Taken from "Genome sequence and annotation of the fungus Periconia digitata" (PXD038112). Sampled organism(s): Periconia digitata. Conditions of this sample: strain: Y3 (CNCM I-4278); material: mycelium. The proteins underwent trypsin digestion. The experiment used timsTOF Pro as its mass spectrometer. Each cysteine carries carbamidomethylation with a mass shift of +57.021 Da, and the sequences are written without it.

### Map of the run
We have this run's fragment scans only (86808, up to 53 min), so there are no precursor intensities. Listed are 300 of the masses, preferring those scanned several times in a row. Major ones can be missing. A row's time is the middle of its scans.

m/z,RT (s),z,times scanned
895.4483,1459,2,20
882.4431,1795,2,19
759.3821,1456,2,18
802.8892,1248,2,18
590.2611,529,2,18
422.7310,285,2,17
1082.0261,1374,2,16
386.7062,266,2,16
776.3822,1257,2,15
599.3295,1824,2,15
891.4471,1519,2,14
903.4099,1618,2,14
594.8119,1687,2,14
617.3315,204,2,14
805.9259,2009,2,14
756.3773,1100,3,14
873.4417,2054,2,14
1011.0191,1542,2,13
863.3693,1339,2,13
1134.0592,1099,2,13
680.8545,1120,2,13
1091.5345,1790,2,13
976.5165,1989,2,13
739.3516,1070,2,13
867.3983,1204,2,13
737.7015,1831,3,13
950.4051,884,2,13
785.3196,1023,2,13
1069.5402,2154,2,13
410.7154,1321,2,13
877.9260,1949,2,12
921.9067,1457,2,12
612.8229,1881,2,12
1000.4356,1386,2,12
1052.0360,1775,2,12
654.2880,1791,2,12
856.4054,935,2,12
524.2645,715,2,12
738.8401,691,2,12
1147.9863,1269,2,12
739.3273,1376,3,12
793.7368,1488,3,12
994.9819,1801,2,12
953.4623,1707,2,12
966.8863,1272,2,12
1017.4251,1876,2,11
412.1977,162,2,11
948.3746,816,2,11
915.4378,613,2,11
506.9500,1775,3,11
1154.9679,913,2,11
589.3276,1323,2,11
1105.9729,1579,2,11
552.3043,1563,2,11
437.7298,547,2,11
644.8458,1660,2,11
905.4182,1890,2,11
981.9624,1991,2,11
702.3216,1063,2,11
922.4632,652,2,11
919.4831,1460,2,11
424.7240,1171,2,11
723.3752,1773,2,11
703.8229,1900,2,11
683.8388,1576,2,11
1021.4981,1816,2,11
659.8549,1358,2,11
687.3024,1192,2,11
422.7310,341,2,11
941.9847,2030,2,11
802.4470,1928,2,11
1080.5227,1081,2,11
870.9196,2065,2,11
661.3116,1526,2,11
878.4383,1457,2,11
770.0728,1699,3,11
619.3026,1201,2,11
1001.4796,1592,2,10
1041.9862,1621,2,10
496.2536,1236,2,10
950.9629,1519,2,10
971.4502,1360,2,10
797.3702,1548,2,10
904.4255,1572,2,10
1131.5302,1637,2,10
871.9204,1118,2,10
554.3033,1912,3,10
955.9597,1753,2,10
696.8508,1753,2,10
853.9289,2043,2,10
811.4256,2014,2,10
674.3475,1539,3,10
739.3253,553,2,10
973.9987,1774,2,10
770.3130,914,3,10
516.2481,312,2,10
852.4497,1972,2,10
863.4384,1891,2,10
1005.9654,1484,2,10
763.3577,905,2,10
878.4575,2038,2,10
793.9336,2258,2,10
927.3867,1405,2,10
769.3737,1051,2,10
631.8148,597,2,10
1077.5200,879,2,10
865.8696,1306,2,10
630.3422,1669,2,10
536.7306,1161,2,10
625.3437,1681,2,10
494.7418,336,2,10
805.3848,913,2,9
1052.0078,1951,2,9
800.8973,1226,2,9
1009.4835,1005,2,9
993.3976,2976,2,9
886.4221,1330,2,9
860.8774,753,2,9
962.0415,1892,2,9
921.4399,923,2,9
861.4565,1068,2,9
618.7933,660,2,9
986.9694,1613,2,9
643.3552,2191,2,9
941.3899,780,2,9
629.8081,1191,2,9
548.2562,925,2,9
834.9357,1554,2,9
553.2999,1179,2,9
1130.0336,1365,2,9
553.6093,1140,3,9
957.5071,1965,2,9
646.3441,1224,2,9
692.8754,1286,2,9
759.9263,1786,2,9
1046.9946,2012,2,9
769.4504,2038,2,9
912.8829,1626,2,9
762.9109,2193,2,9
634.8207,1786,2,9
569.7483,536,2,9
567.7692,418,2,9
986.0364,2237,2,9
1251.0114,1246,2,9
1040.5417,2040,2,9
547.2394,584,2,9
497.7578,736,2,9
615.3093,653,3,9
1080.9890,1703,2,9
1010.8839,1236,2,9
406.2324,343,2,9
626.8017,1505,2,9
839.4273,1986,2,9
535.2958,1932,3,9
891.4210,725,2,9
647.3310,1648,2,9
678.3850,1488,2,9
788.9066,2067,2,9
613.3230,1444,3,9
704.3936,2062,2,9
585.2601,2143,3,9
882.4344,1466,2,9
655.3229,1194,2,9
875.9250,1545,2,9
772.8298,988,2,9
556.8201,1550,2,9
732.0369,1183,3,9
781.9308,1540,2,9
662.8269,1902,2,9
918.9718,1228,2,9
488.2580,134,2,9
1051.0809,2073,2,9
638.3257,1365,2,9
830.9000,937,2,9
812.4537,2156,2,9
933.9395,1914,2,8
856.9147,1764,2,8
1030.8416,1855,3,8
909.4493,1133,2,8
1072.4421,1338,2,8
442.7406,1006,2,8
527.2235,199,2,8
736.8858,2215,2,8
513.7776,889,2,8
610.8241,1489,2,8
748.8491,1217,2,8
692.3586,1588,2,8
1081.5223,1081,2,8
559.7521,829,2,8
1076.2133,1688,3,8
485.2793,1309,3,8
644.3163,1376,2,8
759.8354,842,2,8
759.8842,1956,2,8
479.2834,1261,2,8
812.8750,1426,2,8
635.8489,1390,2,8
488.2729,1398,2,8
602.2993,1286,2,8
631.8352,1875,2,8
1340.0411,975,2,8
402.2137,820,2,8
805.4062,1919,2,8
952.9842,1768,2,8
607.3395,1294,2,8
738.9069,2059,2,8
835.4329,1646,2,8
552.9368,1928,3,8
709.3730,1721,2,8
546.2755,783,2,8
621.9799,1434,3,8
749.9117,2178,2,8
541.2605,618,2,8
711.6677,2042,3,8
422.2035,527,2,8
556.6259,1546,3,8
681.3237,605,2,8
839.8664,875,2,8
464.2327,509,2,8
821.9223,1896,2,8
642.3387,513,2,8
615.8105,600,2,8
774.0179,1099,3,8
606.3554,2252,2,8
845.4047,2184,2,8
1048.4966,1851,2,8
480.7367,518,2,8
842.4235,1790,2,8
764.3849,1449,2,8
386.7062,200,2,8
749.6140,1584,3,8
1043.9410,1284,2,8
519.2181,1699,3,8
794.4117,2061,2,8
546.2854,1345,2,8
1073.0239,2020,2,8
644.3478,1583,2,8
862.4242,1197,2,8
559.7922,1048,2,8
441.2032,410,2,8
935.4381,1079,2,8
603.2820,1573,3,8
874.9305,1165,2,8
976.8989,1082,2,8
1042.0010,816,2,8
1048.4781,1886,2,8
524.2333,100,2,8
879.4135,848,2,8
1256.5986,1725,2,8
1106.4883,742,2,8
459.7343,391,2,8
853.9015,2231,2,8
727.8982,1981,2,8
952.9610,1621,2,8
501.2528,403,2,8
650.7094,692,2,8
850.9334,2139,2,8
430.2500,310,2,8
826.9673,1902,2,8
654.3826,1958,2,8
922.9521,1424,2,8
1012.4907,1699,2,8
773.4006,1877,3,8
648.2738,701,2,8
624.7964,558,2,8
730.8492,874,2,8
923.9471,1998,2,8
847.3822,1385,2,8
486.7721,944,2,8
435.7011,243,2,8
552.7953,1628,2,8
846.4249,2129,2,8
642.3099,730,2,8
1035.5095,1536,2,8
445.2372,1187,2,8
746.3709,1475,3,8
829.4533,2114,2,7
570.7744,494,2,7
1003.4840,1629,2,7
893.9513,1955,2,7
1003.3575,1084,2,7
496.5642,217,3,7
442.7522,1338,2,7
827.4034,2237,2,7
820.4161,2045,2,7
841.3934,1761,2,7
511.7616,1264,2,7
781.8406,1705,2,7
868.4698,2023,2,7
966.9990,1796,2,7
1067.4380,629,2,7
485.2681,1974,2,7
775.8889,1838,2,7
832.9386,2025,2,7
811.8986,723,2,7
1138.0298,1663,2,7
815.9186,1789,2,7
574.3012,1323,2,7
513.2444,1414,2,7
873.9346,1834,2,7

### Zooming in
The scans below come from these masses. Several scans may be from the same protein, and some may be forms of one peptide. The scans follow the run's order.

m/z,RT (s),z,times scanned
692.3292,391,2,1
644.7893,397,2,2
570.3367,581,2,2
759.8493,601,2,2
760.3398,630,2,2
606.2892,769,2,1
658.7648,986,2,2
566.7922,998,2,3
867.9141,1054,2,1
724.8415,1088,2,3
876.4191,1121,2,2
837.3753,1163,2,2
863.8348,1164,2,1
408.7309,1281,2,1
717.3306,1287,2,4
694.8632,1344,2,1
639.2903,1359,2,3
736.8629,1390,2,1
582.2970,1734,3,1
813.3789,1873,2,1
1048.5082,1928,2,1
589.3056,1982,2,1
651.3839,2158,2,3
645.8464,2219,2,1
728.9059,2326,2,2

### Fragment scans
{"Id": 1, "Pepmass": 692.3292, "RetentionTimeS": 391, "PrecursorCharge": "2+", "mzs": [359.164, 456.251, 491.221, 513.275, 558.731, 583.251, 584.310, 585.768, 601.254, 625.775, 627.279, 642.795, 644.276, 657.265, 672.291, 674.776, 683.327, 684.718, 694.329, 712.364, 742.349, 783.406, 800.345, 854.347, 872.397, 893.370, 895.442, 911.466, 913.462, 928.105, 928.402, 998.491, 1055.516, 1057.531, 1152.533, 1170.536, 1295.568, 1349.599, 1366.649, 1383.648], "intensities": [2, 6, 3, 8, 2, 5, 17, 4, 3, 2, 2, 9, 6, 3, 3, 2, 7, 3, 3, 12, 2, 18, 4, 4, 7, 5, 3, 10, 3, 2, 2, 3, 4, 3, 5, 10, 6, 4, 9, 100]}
First choice: VNDGSQAQAGPPSR - firm, 99%
Identified fragments:
  1383.648 precursor
  783.406 y8
  584.310 y6
  712.364 y7
  1170.536 y12
  911.466 y9
  642.795 y13 2+
  513.275 y5
  683.327 precursor-H2O 2+
  456.251 y4
  1152.533 y12-H2O
  583.251 b6-H2O
  585.768 y12 2+
  800.345 b8
  1055.516 y11
  854.347 b9-NH3
  672.291 b7
  998.491 y10
  601.254 b6
  928.402 b10

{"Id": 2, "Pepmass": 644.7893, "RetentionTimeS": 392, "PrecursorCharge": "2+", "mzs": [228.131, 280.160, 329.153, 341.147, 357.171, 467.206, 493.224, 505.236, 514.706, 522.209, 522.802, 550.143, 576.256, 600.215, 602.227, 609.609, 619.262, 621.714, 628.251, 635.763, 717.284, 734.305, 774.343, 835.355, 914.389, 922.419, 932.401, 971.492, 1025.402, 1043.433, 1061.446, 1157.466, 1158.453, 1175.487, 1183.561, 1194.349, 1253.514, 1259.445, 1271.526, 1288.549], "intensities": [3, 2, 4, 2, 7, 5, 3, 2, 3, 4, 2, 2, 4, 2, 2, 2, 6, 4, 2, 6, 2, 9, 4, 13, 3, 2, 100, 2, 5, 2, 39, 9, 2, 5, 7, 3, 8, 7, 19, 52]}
First choice: INEPTDNSNER - firm, 99%
Identified fragments:
  932.401 y8
  1061.446 y9
  835.355 y7
  734.305 y6
  1157.466 y10-H2O
  357.171 b3
  1175.487 y10
  914.389 y8-H2O
  228.131 b2
  505.236 y4
  1158.453 y10-NH3
  717.284 y6-NH3
  1043.433 y9-H2O
  341.147 NEP internal

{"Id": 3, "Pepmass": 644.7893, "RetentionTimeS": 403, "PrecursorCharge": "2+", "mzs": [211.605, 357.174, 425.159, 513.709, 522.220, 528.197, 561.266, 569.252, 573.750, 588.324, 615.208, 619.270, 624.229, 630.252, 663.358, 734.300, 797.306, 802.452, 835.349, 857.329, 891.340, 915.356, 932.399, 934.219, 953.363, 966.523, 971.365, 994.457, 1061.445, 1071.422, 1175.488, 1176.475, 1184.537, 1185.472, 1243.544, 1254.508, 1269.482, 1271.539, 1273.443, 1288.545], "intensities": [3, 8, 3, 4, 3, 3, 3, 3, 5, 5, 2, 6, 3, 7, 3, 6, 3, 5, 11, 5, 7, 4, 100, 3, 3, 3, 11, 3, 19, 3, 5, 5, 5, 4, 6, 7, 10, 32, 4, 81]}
The same precursor as scan 2 and at about the same time. Shared peaks include scan 2's b3, y6, y7, y8, y9 and y10.
First choice: INEPTDNSNER - firm, 99%
Identified fragments:
  932.399 y8
  1061.445 y9
  835.349 y7
  357.174 b3
  619.270 y5
  734.300 y6
  1175.488 y10
  522.220 y9-H2O 2+

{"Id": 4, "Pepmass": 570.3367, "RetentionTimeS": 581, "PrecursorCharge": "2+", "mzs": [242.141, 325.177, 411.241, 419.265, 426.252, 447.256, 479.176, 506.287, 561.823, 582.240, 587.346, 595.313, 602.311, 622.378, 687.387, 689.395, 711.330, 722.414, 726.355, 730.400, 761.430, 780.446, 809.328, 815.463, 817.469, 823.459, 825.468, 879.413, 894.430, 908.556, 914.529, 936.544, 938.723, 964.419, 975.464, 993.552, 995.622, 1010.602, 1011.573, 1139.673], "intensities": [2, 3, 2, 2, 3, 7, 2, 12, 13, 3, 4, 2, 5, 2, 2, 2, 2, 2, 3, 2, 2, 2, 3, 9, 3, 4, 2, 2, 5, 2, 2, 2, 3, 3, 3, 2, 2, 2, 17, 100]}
First choice: KPVQTPATLGK - firm, 99%
Identified fragments:
  1139.673 precursor
  1011.573 y10
  561.823 precursor-NH3 2+
  506.287 y10 2+
  815.463 y8
  823.459 b8
  936.544 b9
  914.529 y9
  687.387 y7
  993.552 b10
  722.414 b7

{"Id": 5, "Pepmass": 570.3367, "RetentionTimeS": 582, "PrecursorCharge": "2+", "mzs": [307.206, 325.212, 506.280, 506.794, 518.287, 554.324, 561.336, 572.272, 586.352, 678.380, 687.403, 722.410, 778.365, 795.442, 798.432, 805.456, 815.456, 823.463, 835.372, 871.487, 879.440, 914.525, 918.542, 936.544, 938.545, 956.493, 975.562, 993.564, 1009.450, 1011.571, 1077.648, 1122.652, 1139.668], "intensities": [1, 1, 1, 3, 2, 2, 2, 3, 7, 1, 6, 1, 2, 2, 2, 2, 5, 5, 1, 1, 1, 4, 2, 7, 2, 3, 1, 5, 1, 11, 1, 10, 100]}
The same precursor as scan 4 and at about the same time. Recurring here: scan 4's b7, b8, b9, b10, y7, y8, y9 and y10.
First choice: KPVQTPATLGK - firm, 99%
Identified fragments:
  1139.668 precursor
  1011.571 y10
  586.352 y6
  936.544 b9
  687.403 y7
  823.463 b8
  815.456 y8
  993.564 b10
  914.525 y9
  561.336 precursor-H2O 2+
  554.324 b5
  805.456 b8-H2O
  918.542 b9-H2O
  798.432 y8-NH3
  975.562 b10-H2O
  307.206 b3-H2O
  722.410 b7

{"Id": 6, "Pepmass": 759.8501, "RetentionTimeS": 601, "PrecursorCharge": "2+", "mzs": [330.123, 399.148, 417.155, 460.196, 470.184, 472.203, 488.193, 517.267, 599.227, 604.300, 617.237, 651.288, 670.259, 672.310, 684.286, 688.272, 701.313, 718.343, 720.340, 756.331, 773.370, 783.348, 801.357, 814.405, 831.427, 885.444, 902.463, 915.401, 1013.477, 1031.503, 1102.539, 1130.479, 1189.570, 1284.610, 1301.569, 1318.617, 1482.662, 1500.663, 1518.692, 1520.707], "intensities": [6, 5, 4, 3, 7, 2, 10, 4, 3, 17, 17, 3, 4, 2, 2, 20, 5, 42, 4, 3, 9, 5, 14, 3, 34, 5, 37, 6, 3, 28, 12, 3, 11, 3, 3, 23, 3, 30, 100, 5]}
First choice: AEESAEALNSQNGAK - firm, 99%
Identified fragments:
  1518.692 precursor
  718.343 y7
  902.463 y9
  831.427 y8
  1031.503 y10
  1318.617 y13
  688.272 b7
  617.237 b6
  604.300 y6
  801.357 b8
  1102.539 y11
  1189.570 y12
  488.193 b5
  470.184 b5-H2O
  330.123 b3
  915.401 b9
  399.148 b4-H2O
  783.348 b8-H2O
  885.444 y9-NH3
  701.313 y7-NH3
  670.259 b7-H2O
  517.267 y5
  417.155 b4
  814.405 y8-NH3
  599.227 b6-H2O
  1130.479 b11
  651.288 y13-NH3 2+

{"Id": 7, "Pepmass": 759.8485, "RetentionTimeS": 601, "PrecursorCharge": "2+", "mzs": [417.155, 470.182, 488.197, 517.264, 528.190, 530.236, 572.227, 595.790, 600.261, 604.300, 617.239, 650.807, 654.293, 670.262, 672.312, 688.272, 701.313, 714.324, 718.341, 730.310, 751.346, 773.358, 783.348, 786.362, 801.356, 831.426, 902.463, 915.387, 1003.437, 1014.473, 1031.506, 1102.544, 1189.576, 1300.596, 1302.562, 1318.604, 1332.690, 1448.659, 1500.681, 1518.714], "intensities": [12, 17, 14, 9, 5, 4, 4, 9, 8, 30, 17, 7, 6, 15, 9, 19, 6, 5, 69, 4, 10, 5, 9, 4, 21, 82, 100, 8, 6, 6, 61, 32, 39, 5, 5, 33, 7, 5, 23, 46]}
Same precursor as scan 6 and at about the same time. Shared peaks include scan 6's y6, y7, y8, y9, y10, y11, y12 and y13.
First choice: AEESAEALNSQNGAK - firm, 99%
Identified fragments:
  902.463 y9
  831.426 y8
  718.341 y7
  1031.506 y10
  1189.576 y12
  1318.604 y13
  1102.544 y11
  604.300 y6
  801.356 b8
  688.272 b7
  617.239 b6
  470.182 b5-H2O
  670.262 b7-H2O
  488.197 b5
  417.155 b4
  751.346 precursor-NH3 2+
  783.348 b8-H2O
  517.264 y5
  915.387 b9
  650.807 y13-H2O 2+
  1014.473 y10-NH3
  701.313 y7-NH3
  1300.596 y13-H2O
  773.358 a8

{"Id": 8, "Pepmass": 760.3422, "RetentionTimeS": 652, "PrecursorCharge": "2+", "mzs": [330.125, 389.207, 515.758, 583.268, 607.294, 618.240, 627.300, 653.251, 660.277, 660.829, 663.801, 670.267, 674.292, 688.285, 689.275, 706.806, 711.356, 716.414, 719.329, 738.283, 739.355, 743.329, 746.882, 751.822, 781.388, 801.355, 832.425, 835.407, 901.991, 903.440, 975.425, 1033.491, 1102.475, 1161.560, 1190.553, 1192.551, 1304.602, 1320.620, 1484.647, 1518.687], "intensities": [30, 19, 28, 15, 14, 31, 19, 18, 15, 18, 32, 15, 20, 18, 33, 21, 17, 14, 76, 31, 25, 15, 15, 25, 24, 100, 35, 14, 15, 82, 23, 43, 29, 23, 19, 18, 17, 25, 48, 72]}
First choice: AEESAEALNSQN[Deamidated]GAK - speculative, 35% / AEESAEALN[Deamidated]SQNGAK - speculative, 15% / AEESAEALNSQ[Deamidated]NGAK - speculative, 5% / none of these - tentative, 45%
The peaks do not settle the modification site.
Identified fragments under the best match:
  801.355 b8
  903.440 y9
  719.329 y7
  832.425 y8
  330.125 b3
  751.822 precursor-NH3 2+
  1190.553 y12
  688.285 b7
  670.267 b7-H2O
  660.277 a7

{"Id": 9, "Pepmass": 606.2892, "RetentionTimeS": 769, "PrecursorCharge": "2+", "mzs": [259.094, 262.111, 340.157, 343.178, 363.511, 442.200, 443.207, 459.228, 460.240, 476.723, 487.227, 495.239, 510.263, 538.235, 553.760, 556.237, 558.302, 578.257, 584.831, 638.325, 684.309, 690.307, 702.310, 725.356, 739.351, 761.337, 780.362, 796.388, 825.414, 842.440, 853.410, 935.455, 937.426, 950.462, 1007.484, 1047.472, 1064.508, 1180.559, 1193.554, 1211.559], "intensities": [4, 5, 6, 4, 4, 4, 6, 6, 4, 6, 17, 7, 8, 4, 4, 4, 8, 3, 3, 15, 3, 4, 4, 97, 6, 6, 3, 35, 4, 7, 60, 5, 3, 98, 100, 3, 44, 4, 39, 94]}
First choice: FGGPGASQYATR - firm, 99%
Identified fragments:
  1007.484 y10
  950.462 y9
  725.356 y6
  853.410 y8
  1064.508 y11
  796.388 y7
  487.227 b6
  638.325 y5
  510.263 y4
  495.239 y10-H2O 2+
  702.310 b8
  1047.472 y11-NH3
  684.309 b8-H2O

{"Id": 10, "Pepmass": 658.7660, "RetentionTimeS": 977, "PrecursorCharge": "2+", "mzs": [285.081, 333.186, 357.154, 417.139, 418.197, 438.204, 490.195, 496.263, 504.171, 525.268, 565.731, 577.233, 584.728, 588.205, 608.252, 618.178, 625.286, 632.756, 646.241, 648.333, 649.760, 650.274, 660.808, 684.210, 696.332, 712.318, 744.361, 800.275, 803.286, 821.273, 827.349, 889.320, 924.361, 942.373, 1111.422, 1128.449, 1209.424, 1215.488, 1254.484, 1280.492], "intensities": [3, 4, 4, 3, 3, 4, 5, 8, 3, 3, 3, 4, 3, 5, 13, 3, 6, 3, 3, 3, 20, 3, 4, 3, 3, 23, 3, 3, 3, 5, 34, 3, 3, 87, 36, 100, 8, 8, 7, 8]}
First choice: TSWDDSEYGTR - firm, 99%
Identified fragments:
  1128.449 y9
  942.373 y8
  1111.422 y9-NH3
  827.349 y7
  712.318 y6
  649.760 precursor-H2O 2+
  608.252 y10 2+
  1215.488 y10
  625.286 y5
  490.195 b4
  333.186 y3
  357.154 b3-H2O
  504.171 SWDD internal
  417.139 WDD internal
  924.361 y8-H2O
  803.286 b7-H2O

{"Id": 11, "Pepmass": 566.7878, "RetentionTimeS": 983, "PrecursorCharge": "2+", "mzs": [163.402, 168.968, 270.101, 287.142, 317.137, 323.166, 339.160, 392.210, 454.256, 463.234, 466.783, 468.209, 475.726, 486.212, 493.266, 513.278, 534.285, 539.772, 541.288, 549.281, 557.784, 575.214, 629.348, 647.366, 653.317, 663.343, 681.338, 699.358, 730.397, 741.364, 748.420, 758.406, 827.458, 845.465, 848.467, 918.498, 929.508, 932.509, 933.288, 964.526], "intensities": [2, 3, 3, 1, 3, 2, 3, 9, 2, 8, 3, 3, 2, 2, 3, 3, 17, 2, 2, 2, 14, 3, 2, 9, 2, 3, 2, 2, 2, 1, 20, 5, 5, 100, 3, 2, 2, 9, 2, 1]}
First choice: [Acetyl]-SASPTIAASSAK - firm, 99%
Identified fragments:
  845.465 y9
  748.420 y8
  534.285 y6
  557.784 precursor-H2O 2+
  647.366 y7
  932.509 y10
  392.210 y4
  827.458 y9-H2O
  493.266 y11-H2O 2+
  468.209 b5-H2O
  270.101 b3-H2O
  629.348 y7-H2O
  486.212 b5
  730.397 y8-H2O
  741.364 b8

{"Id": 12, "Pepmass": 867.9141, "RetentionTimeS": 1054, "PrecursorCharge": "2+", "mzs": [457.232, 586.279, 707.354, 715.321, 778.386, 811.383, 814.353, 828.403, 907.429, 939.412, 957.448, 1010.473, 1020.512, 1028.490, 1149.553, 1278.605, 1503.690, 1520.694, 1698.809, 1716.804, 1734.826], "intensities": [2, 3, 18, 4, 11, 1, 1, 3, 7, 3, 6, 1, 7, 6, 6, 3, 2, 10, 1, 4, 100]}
First choice: TLNQEELEAPSTSTSK - good, 90%
Identified fragments:
  1734.826 precursor
  707.354 y7
  778.386 y8
  1520.694 y14
  907.429 y9
  1020.512 y10
  957.448 b8
  1028.490 b9
  1149.553 y11
  715.321 b6
  1278.605 y12
  586.279 b5
  828.403 b7
  457.232 b4
  811.383 b7-NH3
  1010.473 b9-H2O

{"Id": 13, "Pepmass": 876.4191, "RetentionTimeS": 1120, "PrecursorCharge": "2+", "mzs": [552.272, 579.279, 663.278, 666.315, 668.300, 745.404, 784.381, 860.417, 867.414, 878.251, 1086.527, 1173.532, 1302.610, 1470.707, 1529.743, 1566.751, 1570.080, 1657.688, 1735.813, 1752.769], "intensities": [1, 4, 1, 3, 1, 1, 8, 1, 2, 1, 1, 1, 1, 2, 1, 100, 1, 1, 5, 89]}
First choice: NAPPAQSPEDEDALVAK - good, 90%
Identified fragments:
  1566.751 y15
  579.279 b6
  666.315 b7
  867.414 precursor-H2O 2+
  745.404 y7
  1086.527 y10

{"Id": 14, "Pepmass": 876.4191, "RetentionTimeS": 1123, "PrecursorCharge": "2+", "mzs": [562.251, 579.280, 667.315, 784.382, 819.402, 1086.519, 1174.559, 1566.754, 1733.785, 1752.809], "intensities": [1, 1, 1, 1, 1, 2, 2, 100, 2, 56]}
Same precursor as scan 13 and at about the same time. The peaks in common include that scan's b6, y10 and y15.
First choice: NAPPAQSPEDEDALVAK - good, 90%
Identified fragments:
  1566.754 y15
  1086.519 y10
  819.402 y16 2+
  579.280 b6
  562.251 b6-NH3

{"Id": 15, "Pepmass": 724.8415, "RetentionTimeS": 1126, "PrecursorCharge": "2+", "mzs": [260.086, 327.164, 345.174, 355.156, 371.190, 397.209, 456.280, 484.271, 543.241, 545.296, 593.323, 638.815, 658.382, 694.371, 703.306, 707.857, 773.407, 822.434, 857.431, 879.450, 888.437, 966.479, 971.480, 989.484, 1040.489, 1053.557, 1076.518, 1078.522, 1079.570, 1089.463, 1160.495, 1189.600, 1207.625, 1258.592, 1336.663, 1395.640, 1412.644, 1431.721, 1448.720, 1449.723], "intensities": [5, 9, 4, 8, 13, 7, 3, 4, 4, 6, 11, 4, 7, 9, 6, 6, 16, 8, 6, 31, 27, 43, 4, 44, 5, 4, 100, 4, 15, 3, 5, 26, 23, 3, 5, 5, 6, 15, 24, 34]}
First choice: GDSISTDDINAAAAK - firm, 99%
Identified fragments:
  1076.518 y11
  989.484 y10
  888.437 y9
  1189.600 y12
  773.407 y8
  355.156 b4-H2O
  658.382 y7
  545.296 y6
  1160.495 b12
  260.086 b3
  971.480 y10-H2O
  543.241 b6-H2O
  638.815 y13 2+
  1089.463 b11

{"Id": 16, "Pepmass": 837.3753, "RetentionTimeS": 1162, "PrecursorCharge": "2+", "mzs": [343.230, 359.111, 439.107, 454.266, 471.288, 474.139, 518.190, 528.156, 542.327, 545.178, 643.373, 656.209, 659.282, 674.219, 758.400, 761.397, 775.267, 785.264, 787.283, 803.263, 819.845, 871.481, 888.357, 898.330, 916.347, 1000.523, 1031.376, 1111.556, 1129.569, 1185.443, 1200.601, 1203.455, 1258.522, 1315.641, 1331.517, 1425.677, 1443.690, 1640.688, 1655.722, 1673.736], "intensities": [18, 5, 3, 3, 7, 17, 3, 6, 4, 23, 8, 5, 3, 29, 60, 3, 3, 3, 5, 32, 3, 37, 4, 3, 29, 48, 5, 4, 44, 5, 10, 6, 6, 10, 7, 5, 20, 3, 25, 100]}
First choice: DDQDAEEIDTAQPVK - firm, 99%
Identified fragments:
  1673.736 precursor
  758.400 y7
  1000.523 y9
  1129.569 y10
  871.481 y8
  803.263 b7
  674.219 b6
  916.347 b8
  545.178 b5
  1443.690 y13
  343.230 y3
  474.139 b4
  1315.641 y12
  1200.601 y11
  643.373 y6
  471.288 y4
  1331.517 b12
  1203.455 b11
  528.156 b5-NH3
  1425.677 y13-H2O
  1185.443 b11-H2O
  359.111 b3
  1031.376 b9
  656.209 b6-H2O
  1111.556 y10-H2O
  542.327 y5
  888.357 a8
  775.267 a7
  898.330 b8-H2O
  785.264 b7-H2O
  454.266 y4-NH3

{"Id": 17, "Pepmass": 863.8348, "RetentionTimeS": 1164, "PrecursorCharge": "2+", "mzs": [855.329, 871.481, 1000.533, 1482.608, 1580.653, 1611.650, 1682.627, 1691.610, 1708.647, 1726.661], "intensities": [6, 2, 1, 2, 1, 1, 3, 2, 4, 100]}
First choice: DDQDAEEIDTAQPVK with an iron(III) ion in place of three protons (+52.911 Da) (unlocalised) - tentative, 40% / none of these - tentative, 60%
Identified fragments:
  1726.661 precursor
  855.329 precursor-NH3 2+
  871.481 y8
  1611.650 y14
  1000.533 y9

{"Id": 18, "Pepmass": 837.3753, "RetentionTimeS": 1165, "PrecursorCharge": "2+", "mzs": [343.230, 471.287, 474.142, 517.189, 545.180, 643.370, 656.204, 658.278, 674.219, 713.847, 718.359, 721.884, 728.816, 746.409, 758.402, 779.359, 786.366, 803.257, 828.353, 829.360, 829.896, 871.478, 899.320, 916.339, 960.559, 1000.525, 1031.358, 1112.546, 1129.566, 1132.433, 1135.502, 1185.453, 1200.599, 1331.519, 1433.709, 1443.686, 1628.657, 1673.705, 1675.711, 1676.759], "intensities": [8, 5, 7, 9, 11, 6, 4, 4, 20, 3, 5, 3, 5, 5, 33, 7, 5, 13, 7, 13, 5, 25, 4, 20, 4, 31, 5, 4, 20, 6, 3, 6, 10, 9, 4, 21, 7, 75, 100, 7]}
Same precursor as scan 16 and at about the same time. Recurring here: scan 16's y4, y6, y7, y8, y9, y10, y11 and y13.
First choice: DDQDAEEIDTAQPVK - firm, 99%
Identified fragments:
  758.402 y7
  1000.525 y9
  871.478 y8
  1443.686 y13
  916.339 b8
  674.219 b6
  1129.566 y10
  803.257 b7
  545.180 b5
  1200.599 y11
  1331.519 b12
  343.230 y3
  828.353 precursor-H2O 2+
  474.142 b4
  643.370 y6
  1132.433 b10
  1185.453 b11-H2O
  471.287 y4
  1031.358 b9
  1112.546 y10-NH3
  656.204 b6-H2O
  899.320 b8-NH3

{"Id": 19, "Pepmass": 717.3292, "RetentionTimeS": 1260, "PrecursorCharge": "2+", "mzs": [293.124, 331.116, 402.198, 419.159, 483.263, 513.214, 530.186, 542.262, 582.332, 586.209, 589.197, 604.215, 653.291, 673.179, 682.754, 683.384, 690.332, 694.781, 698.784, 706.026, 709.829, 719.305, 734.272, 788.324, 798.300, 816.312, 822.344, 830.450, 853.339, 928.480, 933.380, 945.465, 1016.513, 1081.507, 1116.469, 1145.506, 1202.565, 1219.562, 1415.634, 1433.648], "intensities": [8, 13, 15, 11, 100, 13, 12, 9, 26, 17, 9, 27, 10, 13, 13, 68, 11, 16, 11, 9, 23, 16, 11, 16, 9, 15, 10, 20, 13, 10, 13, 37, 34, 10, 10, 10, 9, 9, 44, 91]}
First choice: SQSDADFTVPNPR - firm, 99%
Identified fragments:
  483.263 y4
  1433.648 precursor
  683.384 y6
  945.465 y8
  1016.513 y9
  604.215 b6
  582.332 y5
  830.450 y7
  586.209 b6-H2O
  933.380 b9-H2O
  734.272 b7-NH3

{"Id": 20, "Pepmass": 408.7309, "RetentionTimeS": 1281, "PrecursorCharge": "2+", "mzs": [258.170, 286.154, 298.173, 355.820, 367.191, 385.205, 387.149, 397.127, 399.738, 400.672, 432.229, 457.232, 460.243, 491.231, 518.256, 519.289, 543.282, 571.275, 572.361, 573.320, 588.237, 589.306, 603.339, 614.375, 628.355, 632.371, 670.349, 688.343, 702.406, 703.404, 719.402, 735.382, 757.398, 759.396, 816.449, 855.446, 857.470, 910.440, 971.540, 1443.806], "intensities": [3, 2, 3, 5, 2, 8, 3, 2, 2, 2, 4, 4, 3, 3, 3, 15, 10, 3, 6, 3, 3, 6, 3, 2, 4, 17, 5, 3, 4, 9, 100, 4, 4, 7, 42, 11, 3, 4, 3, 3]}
First choice: PSLSWVK - good, 90%
Identified fragments:
  719.402 y6
  816.449 precursor
  632.371 y5
  519.289 y4
  385.205 b4
  670.349 b6
  298.173 b3
  367.191 b4-H2O
  286.154 WV internal

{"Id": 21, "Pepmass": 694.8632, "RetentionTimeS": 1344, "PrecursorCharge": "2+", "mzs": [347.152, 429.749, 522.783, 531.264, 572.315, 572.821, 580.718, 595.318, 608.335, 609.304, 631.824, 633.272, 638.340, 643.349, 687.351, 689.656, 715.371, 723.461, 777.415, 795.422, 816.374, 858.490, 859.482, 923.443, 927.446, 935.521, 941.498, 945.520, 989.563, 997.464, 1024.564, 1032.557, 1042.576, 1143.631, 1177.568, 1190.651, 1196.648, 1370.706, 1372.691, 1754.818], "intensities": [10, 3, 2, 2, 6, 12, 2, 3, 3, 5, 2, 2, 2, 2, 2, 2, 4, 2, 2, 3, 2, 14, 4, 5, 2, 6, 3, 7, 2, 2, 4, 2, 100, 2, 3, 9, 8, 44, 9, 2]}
First choice: SSATPSPELALSTK - good, 90%
Identified fragments:
  1042.576 y10
  858.490 y8
  347.152 b4
  1196.648 y12-H2O
  945.520 y9
  572.315 y11 2+
  923.443 b10-H2O
  1024.564 y10-H2O
  429.749 y8 2+
  1143.631 y11

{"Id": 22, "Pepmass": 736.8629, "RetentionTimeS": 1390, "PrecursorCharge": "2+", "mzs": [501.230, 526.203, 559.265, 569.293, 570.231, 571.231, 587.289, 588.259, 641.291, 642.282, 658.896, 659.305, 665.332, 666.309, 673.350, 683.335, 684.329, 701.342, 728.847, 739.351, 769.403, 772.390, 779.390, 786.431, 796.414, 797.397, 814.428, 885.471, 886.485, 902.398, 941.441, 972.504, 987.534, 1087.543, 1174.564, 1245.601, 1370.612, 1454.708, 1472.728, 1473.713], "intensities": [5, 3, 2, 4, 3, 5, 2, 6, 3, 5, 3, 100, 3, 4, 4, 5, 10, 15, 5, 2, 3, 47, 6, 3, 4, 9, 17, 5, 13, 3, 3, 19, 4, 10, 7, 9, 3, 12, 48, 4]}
First choice: LNASDSLLPNSGER - firm, 99%
Identified fragments:
  659.305 y6
  1472.728 precursor
  772.390 y7
  972.504 y9
  814.428 b8
  701.342 b7
  797.397 b8-NH3
  1245.601 y12
  1174.564 y11
  588.259 b6
  885.471 y8
  683.335 b7-H2O
  501.230 b5
  571.231 b6-NH3
  642.282 y6-NH3
  796.414 b8-H2O
  673.350 a7
  786.431 a8
  641.291 y6-H2O

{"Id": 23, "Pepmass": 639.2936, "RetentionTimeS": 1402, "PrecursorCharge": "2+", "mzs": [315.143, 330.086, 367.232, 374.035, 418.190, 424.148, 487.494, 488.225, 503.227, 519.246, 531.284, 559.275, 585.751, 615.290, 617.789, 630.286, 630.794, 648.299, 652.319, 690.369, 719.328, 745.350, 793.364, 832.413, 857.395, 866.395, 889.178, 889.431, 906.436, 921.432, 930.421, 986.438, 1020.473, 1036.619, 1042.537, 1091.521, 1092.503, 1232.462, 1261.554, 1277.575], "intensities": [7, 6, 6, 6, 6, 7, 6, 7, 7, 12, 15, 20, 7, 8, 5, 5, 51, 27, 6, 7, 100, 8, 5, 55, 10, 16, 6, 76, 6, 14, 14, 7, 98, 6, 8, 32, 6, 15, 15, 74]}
First choice: WAMGIAEQSER - firm, 99%
Identified fragments:
  719.328 y6
  1020.473 y9
  889.431 y8
  832.413 y7
  630.794 precursor-NH3 2+
  1091.521 y10
  648.299 y5
  559.275 b5
  519.246 y4
  630.286 precursor-H2O 2+

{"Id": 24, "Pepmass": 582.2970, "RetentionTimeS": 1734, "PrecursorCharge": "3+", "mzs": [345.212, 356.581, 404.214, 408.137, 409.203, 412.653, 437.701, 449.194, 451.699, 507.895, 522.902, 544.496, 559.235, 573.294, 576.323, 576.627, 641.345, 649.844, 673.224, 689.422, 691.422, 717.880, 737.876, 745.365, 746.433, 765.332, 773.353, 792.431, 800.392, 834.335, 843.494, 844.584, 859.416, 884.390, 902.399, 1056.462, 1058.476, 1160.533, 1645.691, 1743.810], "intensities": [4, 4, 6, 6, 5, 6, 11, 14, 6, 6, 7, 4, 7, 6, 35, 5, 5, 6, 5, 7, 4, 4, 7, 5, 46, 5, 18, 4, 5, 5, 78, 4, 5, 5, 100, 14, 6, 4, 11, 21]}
First choice: YFHPDLEPGLSTQLK - good, 90%
Identified fragments:
  902.399 b7
  843.494 y8
  746.433 y7
  576.323 y5
  773.353 b6
  1056.462 b9
  689.422 y6
  451.699 b7 2+
  576.627 precursor-NH3 3+
  884.390 b7-H2O
  745.365 a6
  717.880 y13 2+
  345.212 y6 2+

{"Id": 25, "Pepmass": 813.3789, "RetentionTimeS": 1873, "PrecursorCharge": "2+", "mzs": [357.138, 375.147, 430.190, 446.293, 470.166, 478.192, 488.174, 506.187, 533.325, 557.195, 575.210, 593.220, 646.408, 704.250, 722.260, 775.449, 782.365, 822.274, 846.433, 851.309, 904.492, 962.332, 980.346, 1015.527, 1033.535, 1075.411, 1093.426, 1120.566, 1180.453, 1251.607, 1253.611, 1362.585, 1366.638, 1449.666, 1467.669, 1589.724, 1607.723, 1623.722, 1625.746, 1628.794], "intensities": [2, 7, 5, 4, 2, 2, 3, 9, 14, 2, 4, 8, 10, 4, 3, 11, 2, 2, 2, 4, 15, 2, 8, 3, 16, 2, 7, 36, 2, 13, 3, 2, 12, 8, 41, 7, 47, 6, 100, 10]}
First choice: SATDMSEEEISSLVK - firm, 99%
Identified fragments:
  1625.746 precursor
  1467.669 y13
  1120.566 y10
  1033.535 y9
  904.492 y8
  533.325 y5
  1251.607 y11
  1366.638 y12
  775.449 y7
  646.408 y6
  506.187 b5
  980.346 b9
  593.220 b6
  1449.666 y13-H2O
  375.147 b4
  1093.426 b10
  446.293 y4
  575.210 b6-H2O
  704.250 b7-H2O
  851.309 b8
  1015.527 y9-H2O
  488.174 b5-H2O
  722.260 b7
  1180.453 b11
  962.332 b9-H2O
  1075.411 b10-H2O
  357.138 b4-H2O
  478.192 a5

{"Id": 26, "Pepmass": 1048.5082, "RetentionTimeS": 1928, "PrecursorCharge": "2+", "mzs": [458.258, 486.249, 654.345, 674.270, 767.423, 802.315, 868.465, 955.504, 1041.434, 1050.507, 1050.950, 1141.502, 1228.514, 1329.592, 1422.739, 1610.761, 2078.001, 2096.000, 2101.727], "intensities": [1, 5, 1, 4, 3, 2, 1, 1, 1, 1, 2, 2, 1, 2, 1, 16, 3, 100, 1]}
First choice: VESGIPALTSPIEQPDDGDR - good, 90%
Identified fragments:
  2096.000 precursor
  1610.761 y15
  486.249 b5
  674.270 y6
  767.423 b8
  1141.502 y10
  802.315 y7
  1329.592 y12
  868.465 b9
  1228.514 y11
  654.345 b7
  955.504 b10
  1422.739 b14
  458.258 a5

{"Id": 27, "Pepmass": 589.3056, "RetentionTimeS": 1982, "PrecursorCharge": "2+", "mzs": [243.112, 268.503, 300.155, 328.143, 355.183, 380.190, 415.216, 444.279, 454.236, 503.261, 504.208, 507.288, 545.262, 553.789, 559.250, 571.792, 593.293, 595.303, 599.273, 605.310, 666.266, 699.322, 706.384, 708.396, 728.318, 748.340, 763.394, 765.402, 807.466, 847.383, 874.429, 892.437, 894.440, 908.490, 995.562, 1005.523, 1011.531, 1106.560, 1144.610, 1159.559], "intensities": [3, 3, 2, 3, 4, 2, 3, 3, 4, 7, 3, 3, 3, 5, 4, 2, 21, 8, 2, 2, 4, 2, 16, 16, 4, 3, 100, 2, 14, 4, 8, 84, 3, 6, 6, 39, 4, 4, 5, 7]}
First choice: ATLEGLSDMLK - firm, 99%
Identified fragments:
  763.394 y7
  892.437 y8
  1005.523 y9
  593.293 y5
  706.384 y6
  874.429 y8-H2O
  503.261 y9 2+
  553.789 y10 2+
  1106.560 y10
  415.216 b4
  300.155 LEG internal

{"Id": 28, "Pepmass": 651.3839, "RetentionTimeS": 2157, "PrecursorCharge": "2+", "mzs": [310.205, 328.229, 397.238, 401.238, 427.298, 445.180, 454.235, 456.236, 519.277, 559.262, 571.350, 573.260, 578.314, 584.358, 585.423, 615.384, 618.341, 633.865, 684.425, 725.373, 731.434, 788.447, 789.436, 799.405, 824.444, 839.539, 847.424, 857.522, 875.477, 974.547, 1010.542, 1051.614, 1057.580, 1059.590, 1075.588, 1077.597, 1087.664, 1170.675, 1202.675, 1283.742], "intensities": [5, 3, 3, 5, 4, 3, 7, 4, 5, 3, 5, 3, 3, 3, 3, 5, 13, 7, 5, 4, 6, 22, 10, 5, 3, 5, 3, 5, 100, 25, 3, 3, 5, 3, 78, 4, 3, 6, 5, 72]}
First choice: ILTVSGLVDAVSK - firm, 99%
Identified fragments:
  875.477 y9
  1075.588 y11
  974.547 y10
  788.447 y8
  618.341 y6
  731.434 y7
  1170.675 y12-H2O
  684.425 b7
  1057.580 y11-H2O
  401.238 LTVS internal
  571.350 b6
  519.277 y5
  427.298 b4
  328.229 b3

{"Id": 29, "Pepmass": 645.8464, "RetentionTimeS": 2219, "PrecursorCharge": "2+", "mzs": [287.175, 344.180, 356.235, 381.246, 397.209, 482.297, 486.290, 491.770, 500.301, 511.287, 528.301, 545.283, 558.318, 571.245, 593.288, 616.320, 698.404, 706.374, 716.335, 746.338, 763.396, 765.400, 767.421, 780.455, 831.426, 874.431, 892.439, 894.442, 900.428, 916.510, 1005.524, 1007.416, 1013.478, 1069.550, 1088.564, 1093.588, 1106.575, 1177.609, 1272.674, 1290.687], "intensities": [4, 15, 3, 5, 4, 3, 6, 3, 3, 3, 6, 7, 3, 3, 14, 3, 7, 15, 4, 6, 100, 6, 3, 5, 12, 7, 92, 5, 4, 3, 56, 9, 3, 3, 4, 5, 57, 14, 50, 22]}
Relative to scan 27, this peptide measures about 113.08 Da heavier. Shared peaks include that scan's y5, y6, y7, y8, y9 and y10. Moved by the same mass: that scan's b4 to 528.301 (b5 here).
First choice: LATLEGLSDMLK - firm, 99%
Identified fragments:
  763.396 y7
  892.439 y8
  1106.575 y10
  1005.524 y9
  1290.687 precursor
  344.180 TLE internal
  706.374 y6
  593.288 y5
  1177.609 y11
  874.431 y8-H2O
  698.404 b7
  545.283 y10-NH3 2+
  528.301 b5
  381.246 b4-H2O
  1088.564 y10-H2O
  767.421 b8-H2O
  1013.478 b10-H2O
  500.301 a5

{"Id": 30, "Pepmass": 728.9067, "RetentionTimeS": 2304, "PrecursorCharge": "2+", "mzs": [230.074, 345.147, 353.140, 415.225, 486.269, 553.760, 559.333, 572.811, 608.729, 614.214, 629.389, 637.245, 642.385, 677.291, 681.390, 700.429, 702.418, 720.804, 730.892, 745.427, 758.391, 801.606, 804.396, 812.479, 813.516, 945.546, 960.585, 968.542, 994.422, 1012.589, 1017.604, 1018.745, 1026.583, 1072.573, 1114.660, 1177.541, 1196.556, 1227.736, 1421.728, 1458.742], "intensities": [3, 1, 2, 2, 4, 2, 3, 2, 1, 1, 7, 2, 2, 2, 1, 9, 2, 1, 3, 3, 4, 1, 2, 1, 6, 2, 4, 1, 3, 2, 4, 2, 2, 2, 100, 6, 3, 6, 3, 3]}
First choice: DNIPGFIALIQQK - firm, 99%
Identified fragments:
  1114.660 y10
  700.429 y6
  629.389 y5
  1227.736 y11
  813.516 y7
  1017.604 y9
  960.585 y8
  486.269 PGFIA internal
  230.074 b2

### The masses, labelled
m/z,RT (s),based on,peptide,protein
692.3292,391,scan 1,VNDGSQAQAGPPSR,Uncharacterized protein (A0A9W4XM29)
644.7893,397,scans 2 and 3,INEPTDNSNER,K Homology domain-containing protein (A0A9W4XY36)
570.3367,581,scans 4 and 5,KPVQTPATLGK,Uncharacterized protein (A0A9W4XM29)
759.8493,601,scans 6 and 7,AEESAEALNSQNGAK,K Homology domain-containing protein (A0A9W4XY36)
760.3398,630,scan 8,AEESAEALNSQN[Deamidated]GAK (only a guess),"K Homology domain-containing protein (A0A9W4XY36), if the peptide is right"
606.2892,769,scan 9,FGGPGASQYATR,K Homology domain-containing protein (A0A9W4XY36)
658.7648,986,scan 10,TSWDDSEYGTR,Uncharacterized protein (A0A9W4XM29)
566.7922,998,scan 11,[Acetyl]-SASPTIAASSAK,K Homology domain-containing protein (A0A9W4XY36)
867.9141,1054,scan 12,TLNQEELEAPSTSTSK,K Homology domain-containing protein (A0A9W4XY36)
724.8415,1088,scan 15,GDSISTDDINAAAAK,K Homology domain-containing protein (A0A9W4XY36)
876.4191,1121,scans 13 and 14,NAPPAQSPEDEDALVAK,Uncharacterized protein (A0A9W4XM29)
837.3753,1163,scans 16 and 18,DDQDAEEIDTAQPVK,K Homology domain-containing protein (A0A9W4XY36)
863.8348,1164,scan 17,"DDQDAEEIDTAQPVK and an iron(III) ion in place of three protons (+52.911 Da), position not fixed by the fragments (only a guess)","K Homology domain-containing protein (A0A9W4XY36), if the peptide is right"
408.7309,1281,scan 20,PSLSWVK,Uncharacterized protein (A0A9W4XM29)
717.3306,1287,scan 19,SQSDADFTVPNPR,Autophagy-related protein (A0A9W4XV41)
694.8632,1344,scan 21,SSATPSPELALSTK,Autophagy-related protein (A0A9W4XV41)
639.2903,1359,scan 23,WAMGIAEQSER,GTPase-activating protein GYP7 (A0A9W4XJ87)
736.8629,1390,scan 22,LNASDSLLPNSGER,K Homology domain-containing protein (A0A9W4XY36)
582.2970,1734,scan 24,YFHPDLEPGLSTQLK,Uncharacterized protein (A0A9W4XM29)
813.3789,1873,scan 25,SATDMSEEEISSLVK,Uncharacterized protein (A0A9W4XM29)
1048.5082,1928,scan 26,VESGIPALTSPIEQPDDGDR,Uncharacterized protein (A0A9W4XM29)
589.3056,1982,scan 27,ATLEGLSDMLK,Uncharacterized protein (A0A9W4XM29)
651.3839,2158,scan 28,ILTVSGLVDAVSK,K Homology domain-containing protein (A0A9W4XY36)
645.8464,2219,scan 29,LATLEGLSDMLK,Uncharacterized protein (A0A9W4XM29)
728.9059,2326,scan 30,DNIPGFIALIQQK,GTPase-activating protein GYP7 (A0A9W4XJ87)

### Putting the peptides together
- Scans 1, 4, 5, 10, 13, 14, 20, 24, 25, 26, 27 and 29: 10 peptides of Uncharacterized protein (PDIGIT_LOCUS9722, A0A9W4XM29). These scans cover residues 2-8, 527-540, 581-595, 635-645, 707-721, 730-746, 752-763, 841-860 and 906-916 of its 974 residues.
- Scans 2, 3, 6, 7, 9, 11, 12, 15, 16, 18, 22 and 28: 9 peptides of K Homology domain-containing protein (PDIGIT_LOCUS12129, A0A9W4XY36). These scans cover residues 2-13, 42-86, 176-188, 196-211, 246-259, 289-300 and 451-461 of its 490 residues. Scans 8 and 17 may belong here too.
- Scans 19 and 21: 2 peptides of Autophagy-related protein (PDIGIT_LOCUS11977, A0A9W4XV41). These scans cover residues 301-327 of its 662 residues.
- Scans 23 and 30: 2 peptides of GTPase-activating protein GYP7 (PDIGIT_LOCUS7016, A0A9W4XJ87). These scans cover residues 60-72 and 347-357 of its 813 residues.